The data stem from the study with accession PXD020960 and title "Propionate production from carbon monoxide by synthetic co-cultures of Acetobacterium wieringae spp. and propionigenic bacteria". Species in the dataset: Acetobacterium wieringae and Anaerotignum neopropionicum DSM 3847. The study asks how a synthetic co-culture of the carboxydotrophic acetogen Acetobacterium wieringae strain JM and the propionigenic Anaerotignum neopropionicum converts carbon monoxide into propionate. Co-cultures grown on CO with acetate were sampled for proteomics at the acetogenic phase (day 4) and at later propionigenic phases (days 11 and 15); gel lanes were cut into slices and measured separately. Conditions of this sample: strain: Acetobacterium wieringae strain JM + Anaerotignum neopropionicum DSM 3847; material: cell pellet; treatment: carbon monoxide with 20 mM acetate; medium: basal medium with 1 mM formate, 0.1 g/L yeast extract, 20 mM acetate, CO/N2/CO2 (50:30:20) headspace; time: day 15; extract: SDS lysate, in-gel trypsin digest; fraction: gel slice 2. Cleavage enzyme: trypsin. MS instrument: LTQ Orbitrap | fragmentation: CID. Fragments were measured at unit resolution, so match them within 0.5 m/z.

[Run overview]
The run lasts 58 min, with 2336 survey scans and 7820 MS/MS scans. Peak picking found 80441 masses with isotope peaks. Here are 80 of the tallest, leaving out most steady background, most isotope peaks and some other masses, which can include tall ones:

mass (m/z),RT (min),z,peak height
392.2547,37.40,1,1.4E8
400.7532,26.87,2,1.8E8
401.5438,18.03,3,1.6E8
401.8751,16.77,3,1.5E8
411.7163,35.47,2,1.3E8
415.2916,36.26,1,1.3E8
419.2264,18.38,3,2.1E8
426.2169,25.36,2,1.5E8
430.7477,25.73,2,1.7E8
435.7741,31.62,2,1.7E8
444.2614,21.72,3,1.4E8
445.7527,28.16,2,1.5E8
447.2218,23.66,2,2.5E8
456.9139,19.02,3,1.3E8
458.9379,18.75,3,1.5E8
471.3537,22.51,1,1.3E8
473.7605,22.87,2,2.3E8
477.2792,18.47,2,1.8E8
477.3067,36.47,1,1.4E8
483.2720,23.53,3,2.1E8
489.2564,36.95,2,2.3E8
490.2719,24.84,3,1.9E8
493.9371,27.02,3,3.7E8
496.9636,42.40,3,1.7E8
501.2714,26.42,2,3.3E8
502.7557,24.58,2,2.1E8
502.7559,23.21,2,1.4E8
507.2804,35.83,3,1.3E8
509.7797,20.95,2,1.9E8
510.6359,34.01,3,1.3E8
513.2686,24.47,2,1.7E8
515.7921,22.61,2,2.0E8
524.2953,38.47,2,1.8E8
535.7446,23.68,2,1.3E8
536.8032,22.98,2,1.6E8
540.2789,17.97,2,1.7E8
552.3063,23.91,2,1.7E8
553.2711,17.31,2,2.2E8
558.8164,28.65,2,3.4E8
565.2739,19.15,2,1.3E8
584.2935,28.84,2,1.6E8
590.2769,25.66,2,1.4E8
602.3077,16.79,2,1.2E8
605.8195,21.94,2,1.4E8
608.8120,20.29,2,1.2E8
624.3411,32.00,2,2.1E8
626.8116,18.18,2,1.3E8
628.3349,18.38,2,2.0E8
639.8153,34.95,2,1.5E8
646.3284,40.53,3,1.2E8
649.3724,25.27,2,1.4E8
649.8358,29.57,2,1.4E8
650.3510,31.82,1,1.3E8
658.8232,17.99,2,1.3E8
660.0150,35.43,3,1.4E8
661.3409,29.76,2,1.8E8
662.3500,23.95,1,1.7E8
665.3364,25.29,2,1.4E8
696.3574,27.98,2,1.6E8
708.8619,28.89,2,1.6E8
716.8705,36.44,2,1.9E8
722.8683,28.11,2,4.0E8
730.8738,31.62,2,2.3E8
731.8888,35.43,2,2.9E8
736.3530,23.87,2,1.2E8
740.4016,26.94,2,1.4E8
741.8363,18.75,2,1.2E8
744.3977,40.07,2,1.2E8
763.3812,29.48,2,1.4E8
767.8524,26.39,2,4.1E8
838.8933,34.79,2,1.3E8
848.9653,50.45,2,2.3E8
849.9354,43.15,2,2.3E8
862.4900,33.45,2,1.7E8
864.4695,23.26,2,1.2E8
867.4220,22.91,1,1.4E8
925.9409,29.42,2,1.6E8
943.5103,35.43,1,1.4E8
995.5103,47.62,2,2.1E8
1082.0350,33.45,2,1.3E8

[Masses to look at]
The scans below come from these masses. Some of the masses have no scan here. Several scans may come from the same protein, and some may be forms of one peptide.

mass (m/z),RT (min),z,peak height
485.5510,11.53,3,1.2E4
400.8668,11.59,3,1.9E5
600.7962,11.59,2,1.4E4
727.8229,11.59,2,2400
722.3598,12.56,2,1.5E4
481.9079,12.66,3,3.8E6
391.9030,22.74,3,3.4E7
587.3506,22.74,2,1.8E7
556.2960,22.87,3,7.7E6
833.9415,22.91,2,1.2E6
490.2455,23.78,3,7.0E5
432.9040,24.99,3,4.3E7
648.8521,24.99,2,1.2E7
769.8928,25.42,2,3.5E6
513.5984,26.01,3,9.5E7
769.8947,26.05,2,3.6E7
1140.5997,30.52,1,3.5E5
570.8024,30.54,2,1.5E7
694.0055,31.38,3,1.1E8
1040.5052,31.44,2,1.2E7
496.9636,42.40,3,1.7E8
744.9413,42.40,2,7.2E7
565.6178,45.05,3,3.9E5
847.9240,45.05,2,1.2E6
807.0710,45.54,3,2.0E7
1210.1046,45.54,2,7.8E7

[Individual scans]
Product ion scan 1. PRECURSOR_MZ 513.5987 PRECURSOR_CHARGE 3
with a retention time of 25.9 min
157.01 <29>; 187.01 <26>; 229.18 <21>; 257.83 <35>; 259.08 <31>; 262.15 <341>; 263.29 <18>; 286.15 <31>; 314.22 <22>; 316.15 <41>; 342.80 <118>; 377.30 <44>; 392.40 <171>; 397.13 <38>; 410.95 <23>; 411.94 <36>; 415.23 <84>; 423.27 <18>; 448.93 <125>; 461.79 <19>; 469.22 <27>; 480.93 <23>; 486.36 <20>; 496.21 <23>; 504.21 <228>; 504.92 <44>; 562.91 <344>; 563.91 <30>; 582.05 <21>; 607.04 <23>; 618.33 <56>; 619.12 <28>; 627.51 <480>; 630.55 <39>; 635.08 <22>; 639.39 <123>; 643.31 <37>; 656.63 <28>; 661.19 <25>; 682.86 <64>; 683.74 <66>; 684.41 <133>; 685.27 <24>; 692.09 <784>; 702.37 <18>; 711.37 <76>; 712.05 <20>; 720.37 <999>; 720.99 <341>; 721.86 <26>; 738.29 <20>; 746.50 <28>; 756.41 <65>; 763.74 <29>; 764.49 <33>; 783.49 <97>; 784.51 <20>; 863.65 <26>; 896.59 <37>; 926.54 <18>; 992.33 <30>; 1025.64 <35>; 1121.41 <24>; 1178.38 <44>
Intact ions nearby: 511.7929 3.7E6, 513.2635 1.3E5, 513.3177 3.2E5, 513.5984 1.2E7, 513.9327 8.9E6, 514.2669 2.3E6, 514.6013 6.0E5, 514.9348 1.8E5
Peak identities: 262.15 is y2 +SR | 377.30 is y3 +D | 314.22 is y5++ +IH | 684.41 is y6 +G | 783.49 is y7 +V | 392.40 is y7++ | 896.59 is y8 +I | 448.93 is y8++ | 562.91 is y10++ +VE | 692.09 is y12++ +EE | 720.37 is y13++ +G | 286.15 is b3 +VGE | 415.23 is b4 +E | 643.31 is b6 +VE | 756.41 is b7 +I | 582.05 is b11++ | 639.39 is b12++ +D | 397.13 is b4-H2O | 342.80 is y6++ or y9+++ | 504.21 is b10-H2O++ or y9-H2O++ | 627.51 is y11++ or y5 | 685.27 is y6 isotope | 784.51 is y7 isotope
Shortlist:
  VGEEVEIVGIHDSR (0.99)
Source protein: Elongation factor Tu (tufA_2, A0A1F2PCN9, Acetobacterium wieringae)

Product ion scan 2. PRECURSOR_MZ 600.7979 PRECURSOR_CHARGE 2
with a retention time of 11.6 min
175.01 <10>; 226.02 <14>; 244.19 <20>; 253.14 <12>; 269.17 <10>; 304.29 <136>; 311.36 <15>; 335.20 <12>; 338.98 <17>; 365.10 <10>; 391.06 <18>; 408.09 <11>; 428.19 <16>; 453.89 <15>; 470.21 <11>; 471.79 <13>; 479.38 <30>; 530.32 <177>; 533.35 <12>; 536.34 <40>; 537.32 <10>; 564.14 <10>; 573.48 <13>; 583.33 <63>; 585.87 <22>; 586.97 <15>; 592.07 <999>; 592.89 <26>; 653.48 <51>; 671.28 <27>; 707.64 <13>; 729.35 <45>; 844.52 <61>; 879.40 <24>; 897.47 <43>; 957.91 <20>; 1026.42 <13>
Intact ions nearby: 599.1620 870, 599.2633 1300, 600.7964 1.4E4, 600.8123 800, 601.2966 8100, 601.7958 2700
Peak identities: 304.29 is y2 +ER | 530.32 is y4 +PE | 729.35 is y6 +KA | 844.52 is y7 +D | 479.38 is y8++ +I | 536.34 is y9++ +N | 671.28 is b6 | 897.47 is b8 +PE | 653.48 is b6-H2O | 879.40 is b8-H2O | 592.07 is precursor-H2O++
Shortlist:
  ENIDKAPEER (0.99)
Source protein: Elongation factor Tu (tufA_2, A0A1F2PCN9, Acetobacterium wieringae)

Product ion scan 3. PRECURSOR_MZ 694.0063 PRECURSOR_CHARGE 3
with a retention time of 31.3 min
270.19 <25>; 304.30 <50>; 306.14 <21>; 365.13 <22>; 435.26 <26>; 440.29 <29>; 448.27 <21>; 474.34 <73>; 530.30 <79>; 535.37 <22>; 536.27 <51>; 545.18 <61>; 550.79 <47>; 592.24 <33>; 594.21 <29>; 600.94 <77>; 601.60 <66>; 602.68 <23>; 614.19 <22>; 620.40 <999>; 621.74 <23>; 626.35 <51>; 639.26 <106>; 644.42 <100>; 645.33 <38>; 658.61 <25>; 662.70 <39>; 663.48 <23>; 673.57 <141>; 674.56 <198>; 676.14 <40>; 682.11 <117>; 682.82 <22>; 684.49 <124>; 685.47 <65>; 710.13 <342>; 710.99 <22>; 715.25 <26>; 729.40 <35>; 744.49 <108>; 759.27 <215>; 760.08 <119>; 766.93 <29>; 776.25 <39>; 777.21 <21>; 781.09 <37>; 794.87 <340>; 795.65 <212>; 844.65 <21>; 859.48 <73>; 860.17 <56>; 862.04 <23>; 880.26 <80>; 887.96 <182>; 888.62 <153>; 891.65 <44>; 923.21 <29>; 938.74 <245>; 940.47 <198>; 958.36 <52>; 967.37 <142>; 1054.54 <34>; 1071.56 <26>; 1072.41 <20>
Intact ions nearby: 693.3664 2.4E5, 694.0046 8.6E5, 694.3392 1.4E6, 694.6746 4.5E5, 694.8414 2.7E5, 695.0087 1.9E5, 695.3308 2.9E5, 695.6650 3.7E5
Relative to scan 2, this peptide measures about 879.42 Da heavier. Shared peaks include scan 2's y4, y6 and y9++.
Peak identities: 530.30 is y4 | 729.40 is y6 +KA | 1071.56 is y9 +NID | 536.27 is y9++ | 600.94 is y10++ +E | 674.56 is y11++ +F | 710.13 is y12++ +A | 759.27 is y13++ +V | 794.87 is y14++ +A | 859.48 is y15++ +E | 887.96 is y16++ +G | 938.74 is y17++ +T | 967.37 is y18++ +G | 306.14 is b3 +FGT | 940.47 is y8-NH3 | 545.18 is b6-H2O | 715.25 is b8-H2O | 1072.41 is y9 isotope
Shortlist:
  FGTGEAVAFENIDKAPEER (0.99)
Source protein: Elongation factor Tu (tufA_2, A0A1F2PCN9, Acetobacterium wieringae)

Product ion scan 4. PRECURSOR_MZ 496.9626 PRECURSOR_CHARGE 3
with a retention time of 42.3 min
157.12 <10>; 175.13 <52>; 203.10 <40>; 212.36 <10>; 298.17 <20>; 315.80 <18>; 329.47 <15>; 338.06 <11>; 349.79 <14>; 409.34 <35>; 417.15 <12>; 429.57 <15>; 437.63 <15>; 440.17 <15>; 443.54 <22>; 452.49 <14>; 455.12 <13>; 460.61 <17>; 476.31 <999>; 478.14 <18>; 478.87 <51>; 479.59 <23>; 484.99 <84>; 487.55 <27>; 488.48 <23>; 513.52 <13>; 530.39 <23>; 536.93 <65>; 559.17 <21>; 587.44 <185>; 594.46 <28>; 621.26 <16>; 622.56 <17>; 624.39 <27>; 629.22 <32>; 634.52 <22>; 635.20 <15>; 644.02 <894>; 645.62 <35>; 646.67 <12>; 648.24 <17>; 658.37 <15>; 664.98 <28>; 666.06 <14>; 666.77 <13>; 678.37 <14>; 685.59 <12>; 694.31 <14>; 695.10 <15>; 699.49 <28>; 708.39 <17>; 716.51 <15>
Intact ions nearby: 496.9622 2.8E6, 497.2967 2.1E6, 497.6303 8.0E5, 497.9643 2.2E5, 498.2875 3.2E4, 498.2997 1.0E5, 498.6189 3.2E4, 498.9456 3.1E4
Peak identities: 530.39 is y4 | 629.22 is y5 +V | 409.34 is y7++ +TS | 587.44 is y11++ | 644.02 is y12++ +L | 203.10 is b2 +TT | 559.17 is b6 | 699.49 is y6-NH3 | 298.17 is b3-H2O
Shortlist:
  TTLTAAITSVLNKR (0.99)
Source protein: Elongation factor Tu (tufA_2, A0A1F2PCN9, Acetobacterium wieringae)

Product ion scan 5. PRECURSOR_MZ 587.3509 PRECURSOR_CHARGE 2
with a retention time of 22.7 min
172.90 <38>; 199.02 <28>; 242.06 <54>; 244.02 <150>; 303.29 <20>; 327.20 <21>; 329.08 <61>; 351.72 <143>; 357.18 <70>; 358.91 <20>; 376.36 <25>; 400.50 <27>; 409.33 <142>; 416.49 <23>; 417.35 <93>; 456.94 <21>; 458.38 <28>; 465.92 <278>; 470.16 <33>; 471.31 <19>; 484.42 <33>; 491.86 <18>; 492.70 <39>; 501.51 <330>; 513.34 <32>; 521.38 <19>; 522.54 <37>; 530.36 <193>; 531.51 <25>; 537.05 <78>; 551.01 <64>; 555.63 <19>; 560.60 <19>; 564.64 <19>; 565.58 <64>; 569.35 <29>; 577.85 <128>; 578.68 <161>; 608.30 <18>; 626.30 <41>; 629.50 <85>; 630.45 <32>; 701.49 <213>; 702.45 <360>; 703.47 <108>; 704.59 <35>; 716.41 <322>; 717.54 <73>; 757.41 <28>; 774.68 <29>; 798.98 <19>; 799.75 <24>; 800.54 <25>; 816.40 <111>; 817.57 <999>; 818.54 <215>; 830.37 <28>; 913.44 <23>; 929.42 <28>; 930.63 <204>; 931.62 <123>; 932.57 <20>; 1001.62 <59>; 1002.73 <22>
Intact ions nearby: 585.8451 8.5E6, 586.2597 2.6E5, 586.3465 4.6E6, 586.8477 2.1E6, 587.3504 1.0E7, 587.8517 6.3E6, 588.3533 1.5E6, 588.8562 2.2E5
Compared with scan 4, the neutral mass is about 315.18 Da lighter. Shared peaks include that scan's y4, y5 and y7++. Shifted by that mass: scan 4's b6 to 244.02 (b3 here).
Peak identities: 303.29 is y2 +KR | 417.35 is y3 +N | 530.36 is y4 +L | 629.50 is y5 +V | 716.41 is y6 +S | 817.57 is y7 +T | 409.33 is y7++ | 930.63 is y8 +I | 465.92 is y8++ | 1001.62 is y9 +A | 501.51 is y9++ | 537.05 is y10++ +A | 244.02 is b3 +TAA | 357.18 is b4 +I | 458.38 is b5 +T | 757.41 is b8 +SVL | 513.34 is y4-NH3 | 800.54 is y7-NH3 | 626.30 is b7-H2O | 578.68 is precursor-H2O++ | 531.51 is y4 isotope | 630.45 is y5 isotope | 717.54 is y6 isotope | 818.54 is y7 isotope | 931.62 is y8 isotope | 1002.73 is y9 isotope
Shortlist:
  TAAITSVLNKR (0.99)
Source protein: Elongation factor Tu (tufA_2, A0A1F2PCN9, Acetobacterium wieringae)

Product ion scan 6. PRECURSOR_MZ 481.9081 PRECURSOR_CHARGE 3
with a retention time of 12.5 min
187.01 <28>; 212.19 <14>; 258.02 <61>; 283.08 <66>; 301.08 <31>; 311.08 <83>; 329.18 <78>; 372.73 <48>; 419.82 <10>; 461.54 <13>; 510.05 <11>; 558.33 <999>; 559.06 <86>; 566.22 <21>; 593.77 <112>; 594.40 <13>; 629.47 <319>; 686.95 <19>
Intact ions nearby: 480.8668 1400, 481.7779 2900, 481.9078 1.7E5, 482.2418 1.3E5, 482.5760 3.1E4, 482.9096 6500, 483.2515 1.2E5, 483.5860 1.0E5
Peak identities: 558.33 is y10++ | 372.73 is y10+++ | 593.77 is y11++ +A | 629.47 is y12++ +A | 187.01 is b2 +AD | 258.02 is b3 +A | 329.18 is b4 +A | 311.08 is b4-H2O | 301.08 is a4
Shortlist:
  ADAAPAEDTAKVER (0.90)
Source protein: Cystine-binding periplasmic protein (fliY, A0A136WCC0, Anaerotignum neopropionicum)

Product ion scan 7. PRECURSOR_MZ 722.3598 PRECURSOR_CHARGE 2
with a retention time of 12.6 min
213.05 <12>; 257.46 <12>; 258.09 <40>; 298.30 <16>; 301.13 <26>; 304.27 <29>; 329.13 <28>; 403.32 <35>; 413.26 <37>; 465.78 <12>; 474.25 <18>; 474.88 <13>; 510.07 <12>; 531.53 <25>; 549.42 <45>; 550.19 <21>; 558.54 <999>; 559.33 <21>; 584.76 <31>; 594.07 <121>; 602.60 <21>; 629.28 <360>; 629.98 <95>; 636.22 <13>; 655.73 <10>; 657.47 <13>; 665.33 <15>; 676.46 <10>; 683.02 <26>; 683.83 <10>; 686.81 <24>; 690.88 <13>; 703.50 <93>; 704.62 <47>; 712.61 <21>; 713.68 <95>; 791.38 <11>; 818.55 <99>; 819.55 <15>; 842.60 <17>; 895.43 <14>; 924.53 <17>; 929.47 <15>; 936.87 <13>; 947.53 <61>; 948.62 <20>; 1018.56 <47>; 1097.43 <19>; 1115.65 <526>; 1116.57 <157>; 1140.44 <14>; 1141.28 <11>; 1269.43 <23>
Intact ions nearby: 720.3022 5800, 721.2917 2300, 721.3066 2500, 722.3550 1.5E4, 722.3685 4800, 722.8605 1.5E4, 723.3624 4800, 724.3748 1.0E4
The same neutral mass as scan 6, in a different charge state and at about the same time. The peaks in common include that scan's b3, b4, y10++, y11++ and y12++.
Peak identities: 304.27 is y2 +ER | 403.32 is y3 +V | 531.53 is y4 +K | 602.60 is y5 +A | 703.50 is y6 +T | 818.55 is y7 +D | 947.53 is y8 +E | 1018.56 is y9 +A | 1115.65 is y10 +P | 558.54 is y10++ | 594.07 is y11++ +A | 629.28 is y12++ +A | 686.81 is y13++ +D | 258.09 is b3 +ADA | 329.13 is b4 +A | 549.42 is y10-H2O++ | 301.13 is a4 | 713.68 is precursor-H2O++ | 704.62 is y6 isotope | 819.55 is y7 isotope | 948.62 is y8 isotope | 1116.57 is y10 isotope
Shortlist:
  ADAAPAEDTAKVER (0.99)
Source protein: Cystine-binding periplasmic protein (fliY, A0A136WCC0, Anaerotignum neopropionicum)

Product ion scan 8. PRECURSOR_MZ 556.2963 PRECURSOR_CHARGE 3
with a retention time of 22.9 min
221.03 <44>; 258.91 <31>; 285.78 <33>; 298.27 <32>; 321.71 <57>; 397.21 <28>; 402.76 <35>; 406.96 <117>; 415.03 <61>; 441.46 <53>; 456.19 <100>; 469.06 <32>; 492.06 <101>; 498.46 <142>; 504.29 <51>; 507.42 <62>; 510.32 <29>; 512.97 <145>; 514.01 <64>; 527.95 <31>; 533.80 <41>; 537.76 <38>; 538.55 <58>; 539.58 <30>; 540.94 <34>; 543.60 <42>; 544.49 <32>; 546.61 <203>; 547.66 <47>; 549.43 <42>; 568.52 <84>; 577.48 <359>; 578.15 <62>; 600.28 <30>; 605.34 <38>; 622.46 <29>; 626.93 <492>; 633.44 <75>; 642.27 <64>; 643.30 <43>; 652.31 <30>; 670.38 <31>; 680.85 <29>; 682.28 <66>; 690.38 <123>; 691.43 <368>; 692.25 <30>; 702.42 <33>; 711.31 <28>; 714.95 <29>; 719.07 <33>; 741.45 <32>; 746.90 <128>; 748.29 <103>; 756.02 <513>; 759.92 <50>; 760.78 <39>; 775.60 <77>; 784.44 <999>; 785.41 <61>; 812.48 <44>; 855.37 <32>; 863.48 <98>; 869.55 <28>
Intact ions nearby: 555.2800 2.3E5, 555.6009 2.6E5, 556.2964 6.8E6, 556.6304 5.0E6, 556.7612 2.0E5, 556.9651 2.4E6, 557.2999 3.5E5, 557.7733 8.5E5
Against scan 1, the neutral mass is about 128.09 Da heavier. Recurring here: scan 1's b4. Moved by the same mass, divided by the ion's charge: that scan's y7++ to 456.19 (y8++ here), y10++ to 626.93 (y11++ here), y12++ to 756.02 (y13++ here), y13++ to 784.44 (y14++ here).
Peak identities: 642.27 is y5 | 406.96 is y7++ +GI | 456.19 is y8++ +V | 577.48 is y10++ +EI | 626.93 is y11++ +V | 691.43 is y12++ +E | 756.02 is y13++ +E | 784.44 is y14++ +G | 415.03 is b4 | 855.37 is b8 | 746.90 is y13-H2O++ | 512.97 is y9++ or b10++ | 568.52 is y10-H2O++ or y10-NH3++
Shortlist:
  VGEEVEIVGIHDSRK (0.99)
Source protein: Elongation factor Tu (tufA_2, A0A1F2PCN9, Acetobacterium wieringae)

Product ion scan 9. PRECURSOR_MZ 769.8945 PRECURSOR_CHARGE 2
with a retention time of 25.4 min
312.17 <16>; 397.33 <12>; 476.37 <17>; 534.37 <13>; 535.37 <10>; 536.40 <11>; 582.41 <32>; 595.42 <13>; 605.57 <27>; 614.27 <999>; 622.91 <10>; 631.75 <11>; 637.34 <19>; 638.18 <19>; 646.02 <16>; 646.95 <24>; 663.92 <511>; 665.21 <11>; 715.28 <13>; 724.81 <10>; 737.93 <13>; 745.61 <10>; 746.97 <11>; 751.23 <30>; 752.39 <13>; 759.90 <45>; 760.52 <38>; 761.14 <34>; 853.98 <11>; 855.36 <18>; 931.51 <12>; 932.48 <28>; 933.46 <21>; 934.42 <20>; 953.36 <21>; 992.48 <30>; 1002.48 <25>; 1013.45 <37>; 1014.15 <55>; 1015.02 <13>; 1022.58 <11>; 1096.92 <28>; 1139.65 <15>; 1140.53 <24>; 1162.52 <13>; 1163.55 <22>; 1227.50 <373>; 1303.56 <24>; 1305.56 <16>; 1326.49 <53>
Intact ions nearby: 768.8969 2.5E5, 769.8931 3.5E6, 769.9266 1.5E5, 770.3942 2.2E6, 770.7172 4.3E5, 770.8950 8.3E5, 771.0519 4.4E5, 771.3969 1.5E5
Peak identities: 1002.48 is y8 | 1227.50 is y10 +PQ | 614.27 is y10++ | 1326.49 is y11 +V | 663.92 is y11++ | 751.23 is y6-NH3 | 752.39 is y6-NH3 isotope
Shortlist:
  VIVPQM(ox)SYEEISK (0.99)
Source protein: Phosphoenolpyruvate carboxykinase (LNN31_07570, A0ABY6HIA1, Acetobacterium wieringae)

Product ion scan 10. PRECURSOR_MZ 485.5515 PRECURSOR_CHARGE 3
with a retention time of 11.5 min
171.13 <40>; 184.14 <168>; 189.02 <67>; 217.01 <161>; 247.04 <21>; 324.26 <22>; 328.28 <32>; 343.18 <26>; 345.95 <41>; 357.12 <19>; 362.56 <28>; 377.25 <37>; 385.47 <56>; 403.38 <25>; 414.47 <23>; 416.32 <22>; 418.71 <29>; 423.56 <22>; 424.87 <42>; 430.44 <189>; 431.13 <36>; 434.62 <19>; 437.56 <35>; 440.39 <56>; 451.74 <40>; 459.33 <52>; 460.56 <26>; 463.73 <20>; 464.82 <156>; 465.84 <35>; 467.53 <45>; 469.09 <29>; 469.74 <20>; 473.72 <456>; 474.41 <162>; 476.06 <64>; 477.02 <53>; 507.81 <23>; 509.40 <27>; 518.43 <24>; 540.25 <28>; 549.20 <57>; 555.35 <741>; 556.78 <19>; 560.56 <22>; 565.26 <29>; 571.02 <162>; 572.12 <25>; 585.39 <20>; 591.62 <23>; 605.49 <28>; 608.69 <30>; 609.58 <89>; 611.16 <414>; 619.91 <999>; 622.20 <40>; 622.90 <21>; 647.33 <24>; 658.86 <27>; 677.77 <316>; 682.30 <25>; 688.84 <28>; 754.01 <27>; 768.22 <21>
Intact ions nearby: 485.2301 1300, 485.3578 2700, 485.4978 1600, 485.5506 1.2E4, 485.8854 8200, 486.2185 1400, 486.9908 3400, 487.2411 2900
Peak identities: 518.43 is y4 | 647.33 is y5 +E | 430.44 is y7++ +PD | 473.72 is y8++ +S | 555.35 is y9++ +Y | 619.91 is y10++ +E | 677.77 is y11++ +D | 217.01 is b2 +TD | 464.82 is y8-H2O++
Shortlist:
  TDEYSPDENTKR (0.99)
Source protein: Phosphoenolpyruvate carboxykinase (LNN31_07570, A0ABY6HIA1, Acetobacterium wieringae)

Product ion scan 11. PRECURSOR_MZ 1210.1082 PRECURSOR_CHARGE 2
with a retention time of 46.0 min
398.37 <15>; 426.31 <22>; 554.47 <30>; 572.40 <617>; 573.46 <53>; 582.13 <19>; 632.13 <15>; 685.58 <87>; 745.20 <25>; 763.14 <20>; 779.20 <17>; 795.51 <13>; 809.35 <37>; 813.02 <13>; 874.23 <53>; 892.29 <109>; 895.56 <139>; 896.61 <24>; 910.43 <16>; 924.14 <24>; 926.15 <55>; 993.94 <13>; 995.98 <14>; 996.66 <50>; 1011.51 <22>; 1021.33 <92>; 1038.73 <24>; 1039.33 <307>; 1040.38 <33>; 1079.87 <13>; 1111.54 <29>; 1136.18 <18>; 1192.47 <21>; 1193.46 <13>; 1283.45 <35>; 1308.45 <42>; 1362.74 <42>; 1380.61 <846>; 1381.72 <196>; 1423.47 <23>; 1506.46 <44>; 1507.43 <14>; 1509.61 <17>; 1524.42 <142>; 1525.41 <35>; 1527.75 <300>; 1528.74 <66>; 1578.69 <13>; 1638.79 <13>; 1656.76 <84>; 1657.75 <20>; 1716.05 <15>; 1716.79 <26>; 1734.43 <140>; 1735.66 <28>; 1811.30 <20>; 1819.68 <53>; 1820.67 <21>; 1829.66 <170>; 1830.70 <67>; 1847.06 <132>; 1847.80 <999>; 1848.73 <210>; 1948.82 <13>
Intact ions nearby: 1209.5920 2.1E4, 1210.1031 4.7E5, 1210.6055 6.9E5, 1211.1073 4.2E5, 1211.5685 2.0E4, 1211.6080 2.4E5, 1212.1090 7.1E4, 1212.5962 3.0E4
Peak identities: 572.40 is y6 | 685.58 is y7 +I | 895.56 is y9 +PI | 996.66 is y10 +T | 1111.54 is y11 +D | 1283.45 is y13 +GD | 1380.61 is y14 +P | 1527.75 is y15 +F | 1656.76 is y16 +E | 892.29 is b7 | 1039.33 is b8 +F | 1308.45 is b11 +PGD | 1423.47 is b12 +D | 1524.42 is b13 +T | 1734.43 is b15 +PI | 1847.80 is b16 +I | 1362.74 is y14-H2O | 1638.79 is y16-H2O | 745.20 is b6-H2O | 874.23 is b7-H2O | 1021.33 is b8-H2O | 1506.46 is b13-H2O | 1716.79 is b15-H2O | 1829.66 is b16-H2O | 1011.51 is a8 | 573.46 is y6 isotope | 896.61 is y9 isotope | 1040.38 is b8 isotope | 1381.72 is y14 isotope | 1507.43 is b13-H2O isotope | 1525.41 is b13 isotope | 1528.74 is y15 isotope | 1657.75 is y16 isotope | 1830.70 is b16-H2O isotope | 1848.73 is b16 isotope
Shortlist:
  ELLDEYEFPGDDTPIIPGSALK (0.99)
Source protein: Elongation factor Tu (tufA_2, A0A1F2PCN9, Acetobacterium wieringae)

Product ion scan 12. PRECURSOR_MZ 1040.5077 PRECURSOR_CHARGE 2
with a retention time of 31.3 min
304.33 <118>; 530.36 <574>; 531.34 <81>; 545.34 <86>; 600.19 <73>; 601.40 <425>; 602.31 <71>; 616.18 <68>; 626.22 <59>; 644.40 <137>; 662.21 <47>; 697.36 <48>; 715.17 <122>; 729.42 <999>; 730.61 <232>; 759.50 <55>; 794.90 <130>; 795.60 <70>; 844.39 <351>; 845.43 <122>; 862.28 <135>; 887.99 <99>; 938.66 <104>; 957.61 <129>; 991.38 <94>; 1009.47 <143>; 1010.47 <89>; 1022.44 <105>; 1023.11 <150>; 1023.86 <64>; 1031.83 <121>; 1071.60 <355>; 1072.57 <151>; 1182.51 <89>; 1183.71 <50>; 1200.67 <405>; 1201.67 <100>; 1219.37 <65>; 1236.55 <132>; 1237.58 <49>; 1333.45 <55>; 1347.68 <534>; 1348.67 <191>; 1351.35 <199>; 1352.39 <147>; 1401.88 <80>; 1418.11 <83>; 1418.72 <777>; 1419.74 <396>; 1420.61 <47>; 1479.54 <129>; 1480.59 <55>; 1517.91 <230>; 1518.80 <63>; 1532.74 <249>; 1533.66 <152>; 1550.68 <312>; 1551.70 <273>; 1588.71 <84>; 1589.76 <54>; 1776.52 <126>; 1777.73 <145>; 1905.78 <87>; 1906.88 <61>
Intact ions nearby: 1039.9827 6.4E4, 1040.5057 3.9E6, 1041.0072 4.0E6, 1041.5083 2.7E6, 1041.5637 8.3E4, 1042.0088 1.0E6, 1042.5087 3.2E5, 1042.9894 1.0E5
Same neutral mass as scan 3, at another charge and at about the same time. Recurring here: scan 3's y4, y6, y9, y13++, y14++, y16++ and y17++.
Peak identities: 304.33 is y2 +ER | 530.36 is y4 +PE | 601.40 is y5 +A | 729.42 is y6 +K | 844.39 is y7 +D | 957.61 is y8 +I | 1071.60 is y9 +N | 1200.67 is y10 +E | 1347.68 is y11 +F | 1418.72 is y12 +A | 1517.91 is y13 +V | 759.50 is y13++ | 1588.71 is y14 +A | 794.90 is y14++ | 887.99 is y16++ +GE | 938.66 is y17++ +T | 662.21 is b7 | 1009.47 is b10 +AFE | 1236.55 is b12 +NI | 1479.54 is b14 +DK | 1550.68 is b15 +A | 1905.78 is b18 +PEE | 1182.51 is y10-H2O | 1401.88 is y12-NH3 | 545.34 is b6-H2O | 644.40 is b7-H2O | 715.17 is b8-H2O | 862.28 is b9-H2O | 991.38 is b10-H2O | 1333.45 is b13-H2O | 1532.74 is b15-H2O | 1031.83 is precursor-H2O++ | 531.34 is y4 isotope | 602.31 is y5 isotope | 730.61 is y6 isotope | 845.43 is y7 isotope | 1010.47 is b10 isotope | 1072.57 is y9 isotope | 1201.67 is y10 isotope | 1237.58 is b12 isotope | 1348.67 is y11 isotope | 1419.74 is y12 isotope | 1480.59 is b14 isotope | 1518.80 is y13 isotope | 1533.66 is b15-H2O isotope | 1551.70 is b15 isotope | 1589.76 is y14 isotope | 1906.88 is b18 isotope
Shortlist:
  FGTGEAVAFENIDKAPEER (0.99)
Source protein: Elongation factor Tu (tufA_2, A0A1F2PCN9, Acetobacterium wieringae)

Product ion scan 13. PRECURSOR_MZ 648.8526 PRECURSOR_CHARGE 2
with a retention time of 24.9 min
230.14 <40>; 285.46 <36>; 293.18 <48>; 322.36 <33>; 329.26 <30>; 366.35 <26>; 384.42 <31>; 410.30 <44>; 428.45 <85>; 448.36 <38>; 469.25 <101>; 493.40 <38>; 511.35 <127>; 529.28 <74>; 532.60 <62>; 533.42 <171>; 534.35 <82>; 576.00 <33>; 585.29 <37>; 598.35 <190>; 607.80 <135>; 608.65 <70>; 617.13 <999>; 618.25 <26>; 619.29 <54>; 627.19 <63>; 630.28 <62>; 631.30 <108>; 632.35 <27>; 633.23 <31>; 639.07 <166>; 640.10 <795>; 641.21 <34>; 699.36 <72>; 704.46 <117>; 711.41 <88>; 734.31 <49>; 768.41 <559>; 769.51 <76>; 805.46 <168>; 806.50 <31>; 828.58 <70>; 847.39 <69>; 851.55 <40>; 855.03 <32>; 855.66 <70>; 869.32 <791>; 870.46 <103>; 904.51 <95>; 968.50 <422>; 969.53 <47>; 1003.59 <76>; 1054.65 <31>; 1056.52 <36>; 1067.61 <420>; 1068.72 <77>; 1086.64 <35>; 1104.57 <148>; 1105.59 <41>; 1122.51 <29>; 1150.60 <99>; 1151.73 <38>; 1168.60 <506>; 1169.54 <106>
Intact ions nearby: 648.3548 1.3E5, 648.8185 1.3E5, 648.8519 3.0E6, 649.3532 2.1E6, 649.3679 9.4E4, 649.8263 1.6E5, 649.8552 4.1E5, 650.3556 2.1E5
Peak identities: 322.36 is y2 +FR | 469.25 is y3 +M(ox) | 598.35 is y4 +E | 711.41 is y5 +I | 768.41 is y6 +G | 869.32 is y7 +T | 968.50 is y8 +V | 1067.61 is y9 +V | 1168.60 is y10 +T | 230.14 is b2 +KT | 329.26 is b3 +V | 428.45 is b4 +V | 529.28 is b5 +T | 699.36 is b7 +GI | 828.58 is b8 +E | 1122.51 is b10 +M(ox)F | 1150.60 is y10-H2O | 410.30 is b4-H2O | 511.35 is b5-H2O | 1104.57 is b10-H2O | 640.10 is precursor-H2O++ | 769.51 is y6 isotope | 870.46 is y7 isotope | 969.53 is y8 isotope | 1068.72 is y9 isotope | 1151.73 is y10-H2O isotope | 1169.54 is y10 isotope
Shortlist:
  KTVVTGIEM(ox)FR (0.99)
Source protein: Elongation factor Tu (tufA_2, A0A1F2PCN9, Acetobacterium wieringae)

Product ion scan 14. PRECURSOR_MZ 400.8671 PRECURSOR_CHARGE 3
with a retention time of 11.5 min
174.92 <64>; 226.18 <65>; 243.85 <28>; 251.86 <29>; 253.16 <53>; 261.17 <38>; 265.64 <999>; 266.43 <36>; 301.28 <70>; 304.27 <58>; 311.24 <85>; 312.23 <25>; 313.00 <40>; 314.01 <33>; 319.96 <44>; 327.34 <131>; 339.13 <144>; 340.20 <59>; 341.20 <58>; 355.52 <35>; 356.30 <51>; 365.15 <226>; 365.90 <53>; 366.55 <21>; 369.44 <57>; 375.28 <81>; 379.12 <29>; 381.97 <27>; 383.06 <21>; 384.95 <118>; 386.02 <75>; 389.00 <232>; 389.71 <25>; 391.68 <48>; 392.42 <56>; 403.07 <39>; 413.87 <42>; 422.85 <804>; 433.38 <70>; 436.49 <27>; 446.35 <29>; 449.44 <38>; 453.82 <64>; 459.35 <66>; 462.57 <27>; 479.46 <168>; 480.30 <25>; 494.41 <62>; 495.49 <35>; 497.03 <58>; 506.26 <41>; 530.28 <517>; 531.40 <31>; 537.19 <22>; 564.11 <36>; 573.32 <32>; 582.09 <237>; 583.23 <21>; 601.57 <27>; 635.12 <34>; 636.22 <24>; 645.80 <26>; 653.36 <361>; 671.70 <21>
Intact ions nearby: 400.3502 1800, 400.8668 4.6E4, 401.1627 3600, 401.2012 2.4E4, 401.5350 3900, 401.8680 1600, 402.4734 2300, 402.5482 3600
The same neutral mass as scan 2, in a different charge state and at about the same time. Recurring here: that scan's y2, y4 and y8++.
Peak identities: 304.27 is y2 +ER | 530.28 is y4 +PE | 265.64 is y4++ | 365.15 is y6++ +KA | 422.85 is y7++ +D | 479.46 is y8++ +I | 384.95 is b7++ | 339.13 is b3-H2O | 653.36 is b6-H2O | 327.34 is b6-H2O++ | 531.40 is y4 isotope
Shortlist:
  ENIDKAPEER (0.99)
Source protein: Elongation factor Tu (tufA_2, A0A1F2PCN9, Acetobacterium wieringae)

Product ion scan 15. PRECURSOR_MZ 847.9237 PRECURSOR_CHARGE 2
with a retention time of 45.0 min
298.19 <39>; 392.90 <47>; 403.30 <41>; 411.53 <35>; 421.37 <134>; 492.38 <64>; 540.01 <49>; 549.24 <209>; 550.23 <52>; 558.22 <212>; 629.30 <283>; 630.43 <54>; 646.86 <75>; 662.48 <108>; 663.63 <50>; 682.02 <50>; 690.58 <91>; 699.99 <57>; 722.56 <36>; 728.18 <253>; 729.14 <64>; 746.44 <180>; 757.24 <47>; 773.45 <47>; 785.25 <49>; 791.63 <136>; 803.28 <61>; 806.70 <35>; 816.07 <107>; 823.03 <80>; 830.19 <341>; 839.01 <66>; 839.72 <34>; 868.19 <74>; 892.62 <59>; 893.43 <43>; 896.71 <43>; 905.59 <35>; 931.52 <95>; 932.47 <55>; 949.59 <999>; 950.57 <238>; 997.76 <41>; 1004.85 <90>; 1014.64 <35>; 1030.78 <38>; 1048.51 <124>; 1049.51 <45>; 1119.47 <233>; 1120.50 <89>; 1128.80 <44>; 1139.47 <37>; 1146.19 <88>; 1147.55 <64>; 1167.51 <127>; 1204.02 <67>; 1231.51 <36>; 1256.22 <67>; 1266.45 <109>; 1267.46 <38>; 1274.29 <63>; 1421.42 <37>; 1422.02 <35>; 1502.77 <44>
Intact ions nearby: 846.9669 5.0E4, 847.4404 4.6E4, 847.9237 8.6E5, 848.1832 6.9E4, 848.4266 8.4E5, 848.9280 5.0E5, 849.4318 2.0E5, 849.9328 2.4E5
Peak identities: 421.37 is y3 +FVR | 492.38 is y4 +A | 549.24 is y5 +G | 662.48 is y6 +I | 791.63 is y7 +E | 892.62 is y8 +T | 949.59 is y9 +G | 1048.51 is y10 +V | 1119.47 is y11 +A | 1266.45 is y12 +M(ox) | 690.58 is y13++ +L | 746.44 is b7 | 803.28 is b8 +G | 1421.42 is b14 | 403.30 is y3-H2O | 773.45 is y7-H2O | 931.52 is y9-H2O | 298.19 is b3-H2O | 558.22 is b5-H2O | 629.30 is b6-H2O | 728.18 is b7-H2O | 785.25 is b8-H2O | 1502.77 is b15-H2O | 839.01 is precursor-H2O++ | 550.23 is y5 isotope | 630.43 is b6-H2O isotope | 663.63 is y6 isotope | 729.14 is b7-H2O isotope | 893.43 is y8 isotope | 950.57 is y9 isotope | 1049.51 is y10 isotope | 1120.50 is y11 isotope | 1267.46 is y12 isotope
Shortlist:
  EGELM(ox)AVGTEIGAFVR (0.99)
Source protein: Phosphoenolpyruvate carboxykinase (LNN31_07570, A0ABY6HIA1, Acetobacterium wieringae)

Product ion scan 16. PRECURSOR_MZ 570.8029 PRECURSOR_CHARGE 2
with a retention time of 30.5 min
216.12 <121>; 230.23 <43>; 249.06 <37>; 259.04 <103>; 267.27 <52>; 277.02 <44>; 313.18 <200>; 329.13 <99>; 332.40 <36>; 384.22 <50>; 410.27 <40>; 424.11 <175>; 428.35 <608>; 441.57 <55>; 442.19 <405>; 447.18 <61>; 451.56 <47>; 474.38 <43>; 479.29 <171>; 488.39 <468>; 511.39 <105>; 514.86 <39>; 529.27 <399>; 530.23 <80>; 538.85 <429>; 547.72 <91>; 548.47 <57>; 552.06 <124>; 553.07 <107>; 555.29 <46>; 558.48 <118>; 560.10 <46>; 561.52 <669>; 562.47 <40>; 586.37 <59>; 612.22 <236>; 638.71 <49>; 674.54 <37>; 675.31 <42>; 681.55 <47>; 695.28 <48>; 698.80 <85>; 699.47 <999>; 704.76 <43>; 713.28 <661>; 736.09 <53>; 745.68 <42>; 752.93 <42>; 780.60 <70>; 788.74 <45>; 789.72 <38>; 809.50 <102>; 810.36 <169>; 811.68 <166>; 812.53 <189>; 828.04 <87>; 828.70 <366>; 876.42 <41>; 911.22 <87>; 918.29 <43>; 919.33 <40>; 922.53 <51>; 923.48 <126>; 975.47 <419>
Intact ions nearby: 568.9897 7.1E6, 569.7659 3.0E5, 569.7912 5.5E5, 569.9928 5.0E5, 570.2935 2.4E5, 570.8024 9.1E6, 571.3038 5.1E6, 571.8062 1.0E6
Compared with scan 13, the neutral mass is about 156.10 Da lighter. Shared peaks include that scan's b2, b3, b4, b5, b7 and b8. Moved by the same mass: scan 13's y3 to 313.18 (y2 here), y4 to 442.19 (y3 here), y5 to 555.29 (y4 here), y6 to 612.22 (y5 here), y7 to 713.28 (y6 here).
Peak identities: 313.18 is y2 +M(ox)F | 442.19 is y3 +E | 555.29 is y4 +I | 612.22 is y5 +G | 713.28 is y6 +T | 812.53 is y7 +V | 230.23 is b2 +KT | 329.13 is b3 +V | 428.35 is b4 +V | 529.27 is b5 +T | 586.37 is b6 +G | 699.47 is b7 +I | 828.70 is b8 +E | 975.47 is b9 +M(ox) | 488.39 is b9++ | 424.11 is y3-H2O | 695.28 is y6-H2O | 410.27 is b4-H2O | 511.39 is b5-H2O | 681.55 is b7-H2O | 810.36 is b8-H2O | 558.48 is a6 | 561.52 is precursor-H2O++ | 530.23 is b5 isotope
Shortlist:
  KTVVTGIEM(ox)F (0.99)
Source protein: Elongation factor Tu (tufA_2, A0A1F2PCN9, Acetobacterium wieringae)

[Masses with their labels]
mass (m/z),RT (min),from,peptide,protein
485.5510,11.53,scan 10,TDEYSPDENTKR,Phosphoenolpyruvate carboxykinase (A0ABY6HIA1)
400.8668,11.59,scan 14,ENIDKAPEER,Elongation factor Tu (A0A1F2PCN9)
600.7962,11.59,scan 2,ENIDKAPEER,Elongation factor Tu (A0A1F2PCN9)
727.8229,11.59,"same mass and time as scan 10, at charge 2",TDEYSPDENTKR,Phosphoenolpyruvate carboxykinase (A0ABY6HIA1)
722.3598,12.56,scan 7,ADAAPAEDTAKVER,fliY
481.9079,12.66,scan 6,ADAAPAEDTAKVER,fliY
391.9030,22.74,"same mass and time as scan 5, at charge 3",TAAITSVLNKR,Elongation factor Tu (A0A1F2PCN9)
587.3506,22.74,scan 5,TAAITSVLNKR,Elongation factor Tu (A0A1F2PCN9)
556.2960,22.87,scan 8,VGEEVEIVGIHDSRK,Elongation factor Tu (A0A1F2PCN9)
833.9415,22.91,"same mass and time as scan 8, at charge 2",VGEEVEIVGIHDSRK,Elongation factor Tu (A0A1F2PCN9)
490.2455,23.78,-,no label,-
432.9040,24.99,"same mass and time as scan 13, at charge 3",KTVVTGIEM(ox)FR,Elongation factor Tu (A0A1F2PCN9)
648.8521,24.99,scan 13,KTVVTGIEM(ox)FR,Elongation factor Tu (A0A1F2PCN9)
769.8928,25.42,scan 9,VIVPQM(ox)SYEEISK,Phosphoenolpyruvate carboxykinase (A0ABY6HIA1)
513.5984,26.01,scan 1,VGEEVEIVGIHDSR,Elongation factor Tu (A0A1F2PCN9)
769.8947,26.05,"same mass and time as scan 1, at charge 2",VGEEVEIVGIHDSR,Elongation factor Tu (A0A1F2PCN9)
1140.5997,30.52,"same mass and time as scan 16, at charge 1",KTVVTGIEM(ox)F,Elongation factor Tu (A0A1F2PCN9)
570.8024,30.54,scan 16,KTVVTGIEM(ox)F,Elongation factor Tu (A0A1F2PCN9)
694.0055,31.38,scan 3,FGTGEAVAFENIDKAPEER,Elongation factor Tu (A0A1F2PCN9)
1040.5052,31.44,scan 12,FGTGEAVAFENIDKAPEER,Elongation factor Tu (A0A1F2PCN9)
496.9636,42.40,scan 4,TTLTAAITSVLNKR,Elongation factor Tu (A0A1F2PCN9)
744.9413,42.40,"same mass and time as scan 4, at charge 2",TTLTAAITSVLNKR,Elongation factor Tu (A0A1F2PCN9)
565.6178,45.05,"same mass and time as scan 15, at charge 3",EGELM(ox)AVGTEIGAFVR,Phosphoenolpyruvate carboxykinase (A0ABY6HIA1)
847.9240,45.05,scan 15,EGELM(ox)AVGTEIGAFVR,Phosphoenolpyruvate carboxykinase (A0ABY6HIA1)
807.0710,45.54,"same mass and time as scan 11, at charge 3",ELLDEYEFPGDDTPIIPGSALK,Elongation factor Tu (A0A1F2PCN9)
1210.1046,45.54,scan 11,ELLDEYEFPGDDTPIIPGSALK,Elongation factor Tu (A0A1F2PCN9)

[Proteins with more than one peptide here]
- Scans 1, 2, 3, 4, 5, 8, 11, 12, 13, 14 and 16: 9 peptides of Elongation factor Tu (tufA_2, A0A1F2PCN9, Acetobacterium wieringae). These scans cover residues 26-58, 157-178 and 241-265 of its 397 residues.
- Scans 9, 10 and 15: 3 peptides of Phosphoenolpyruvate carboxykinase (LNN31_07570, A0ABY6HIA1, Acetobacterium wieringae). These scans cover residues 124-135, 415-430 and 458-470 of its 593 residues.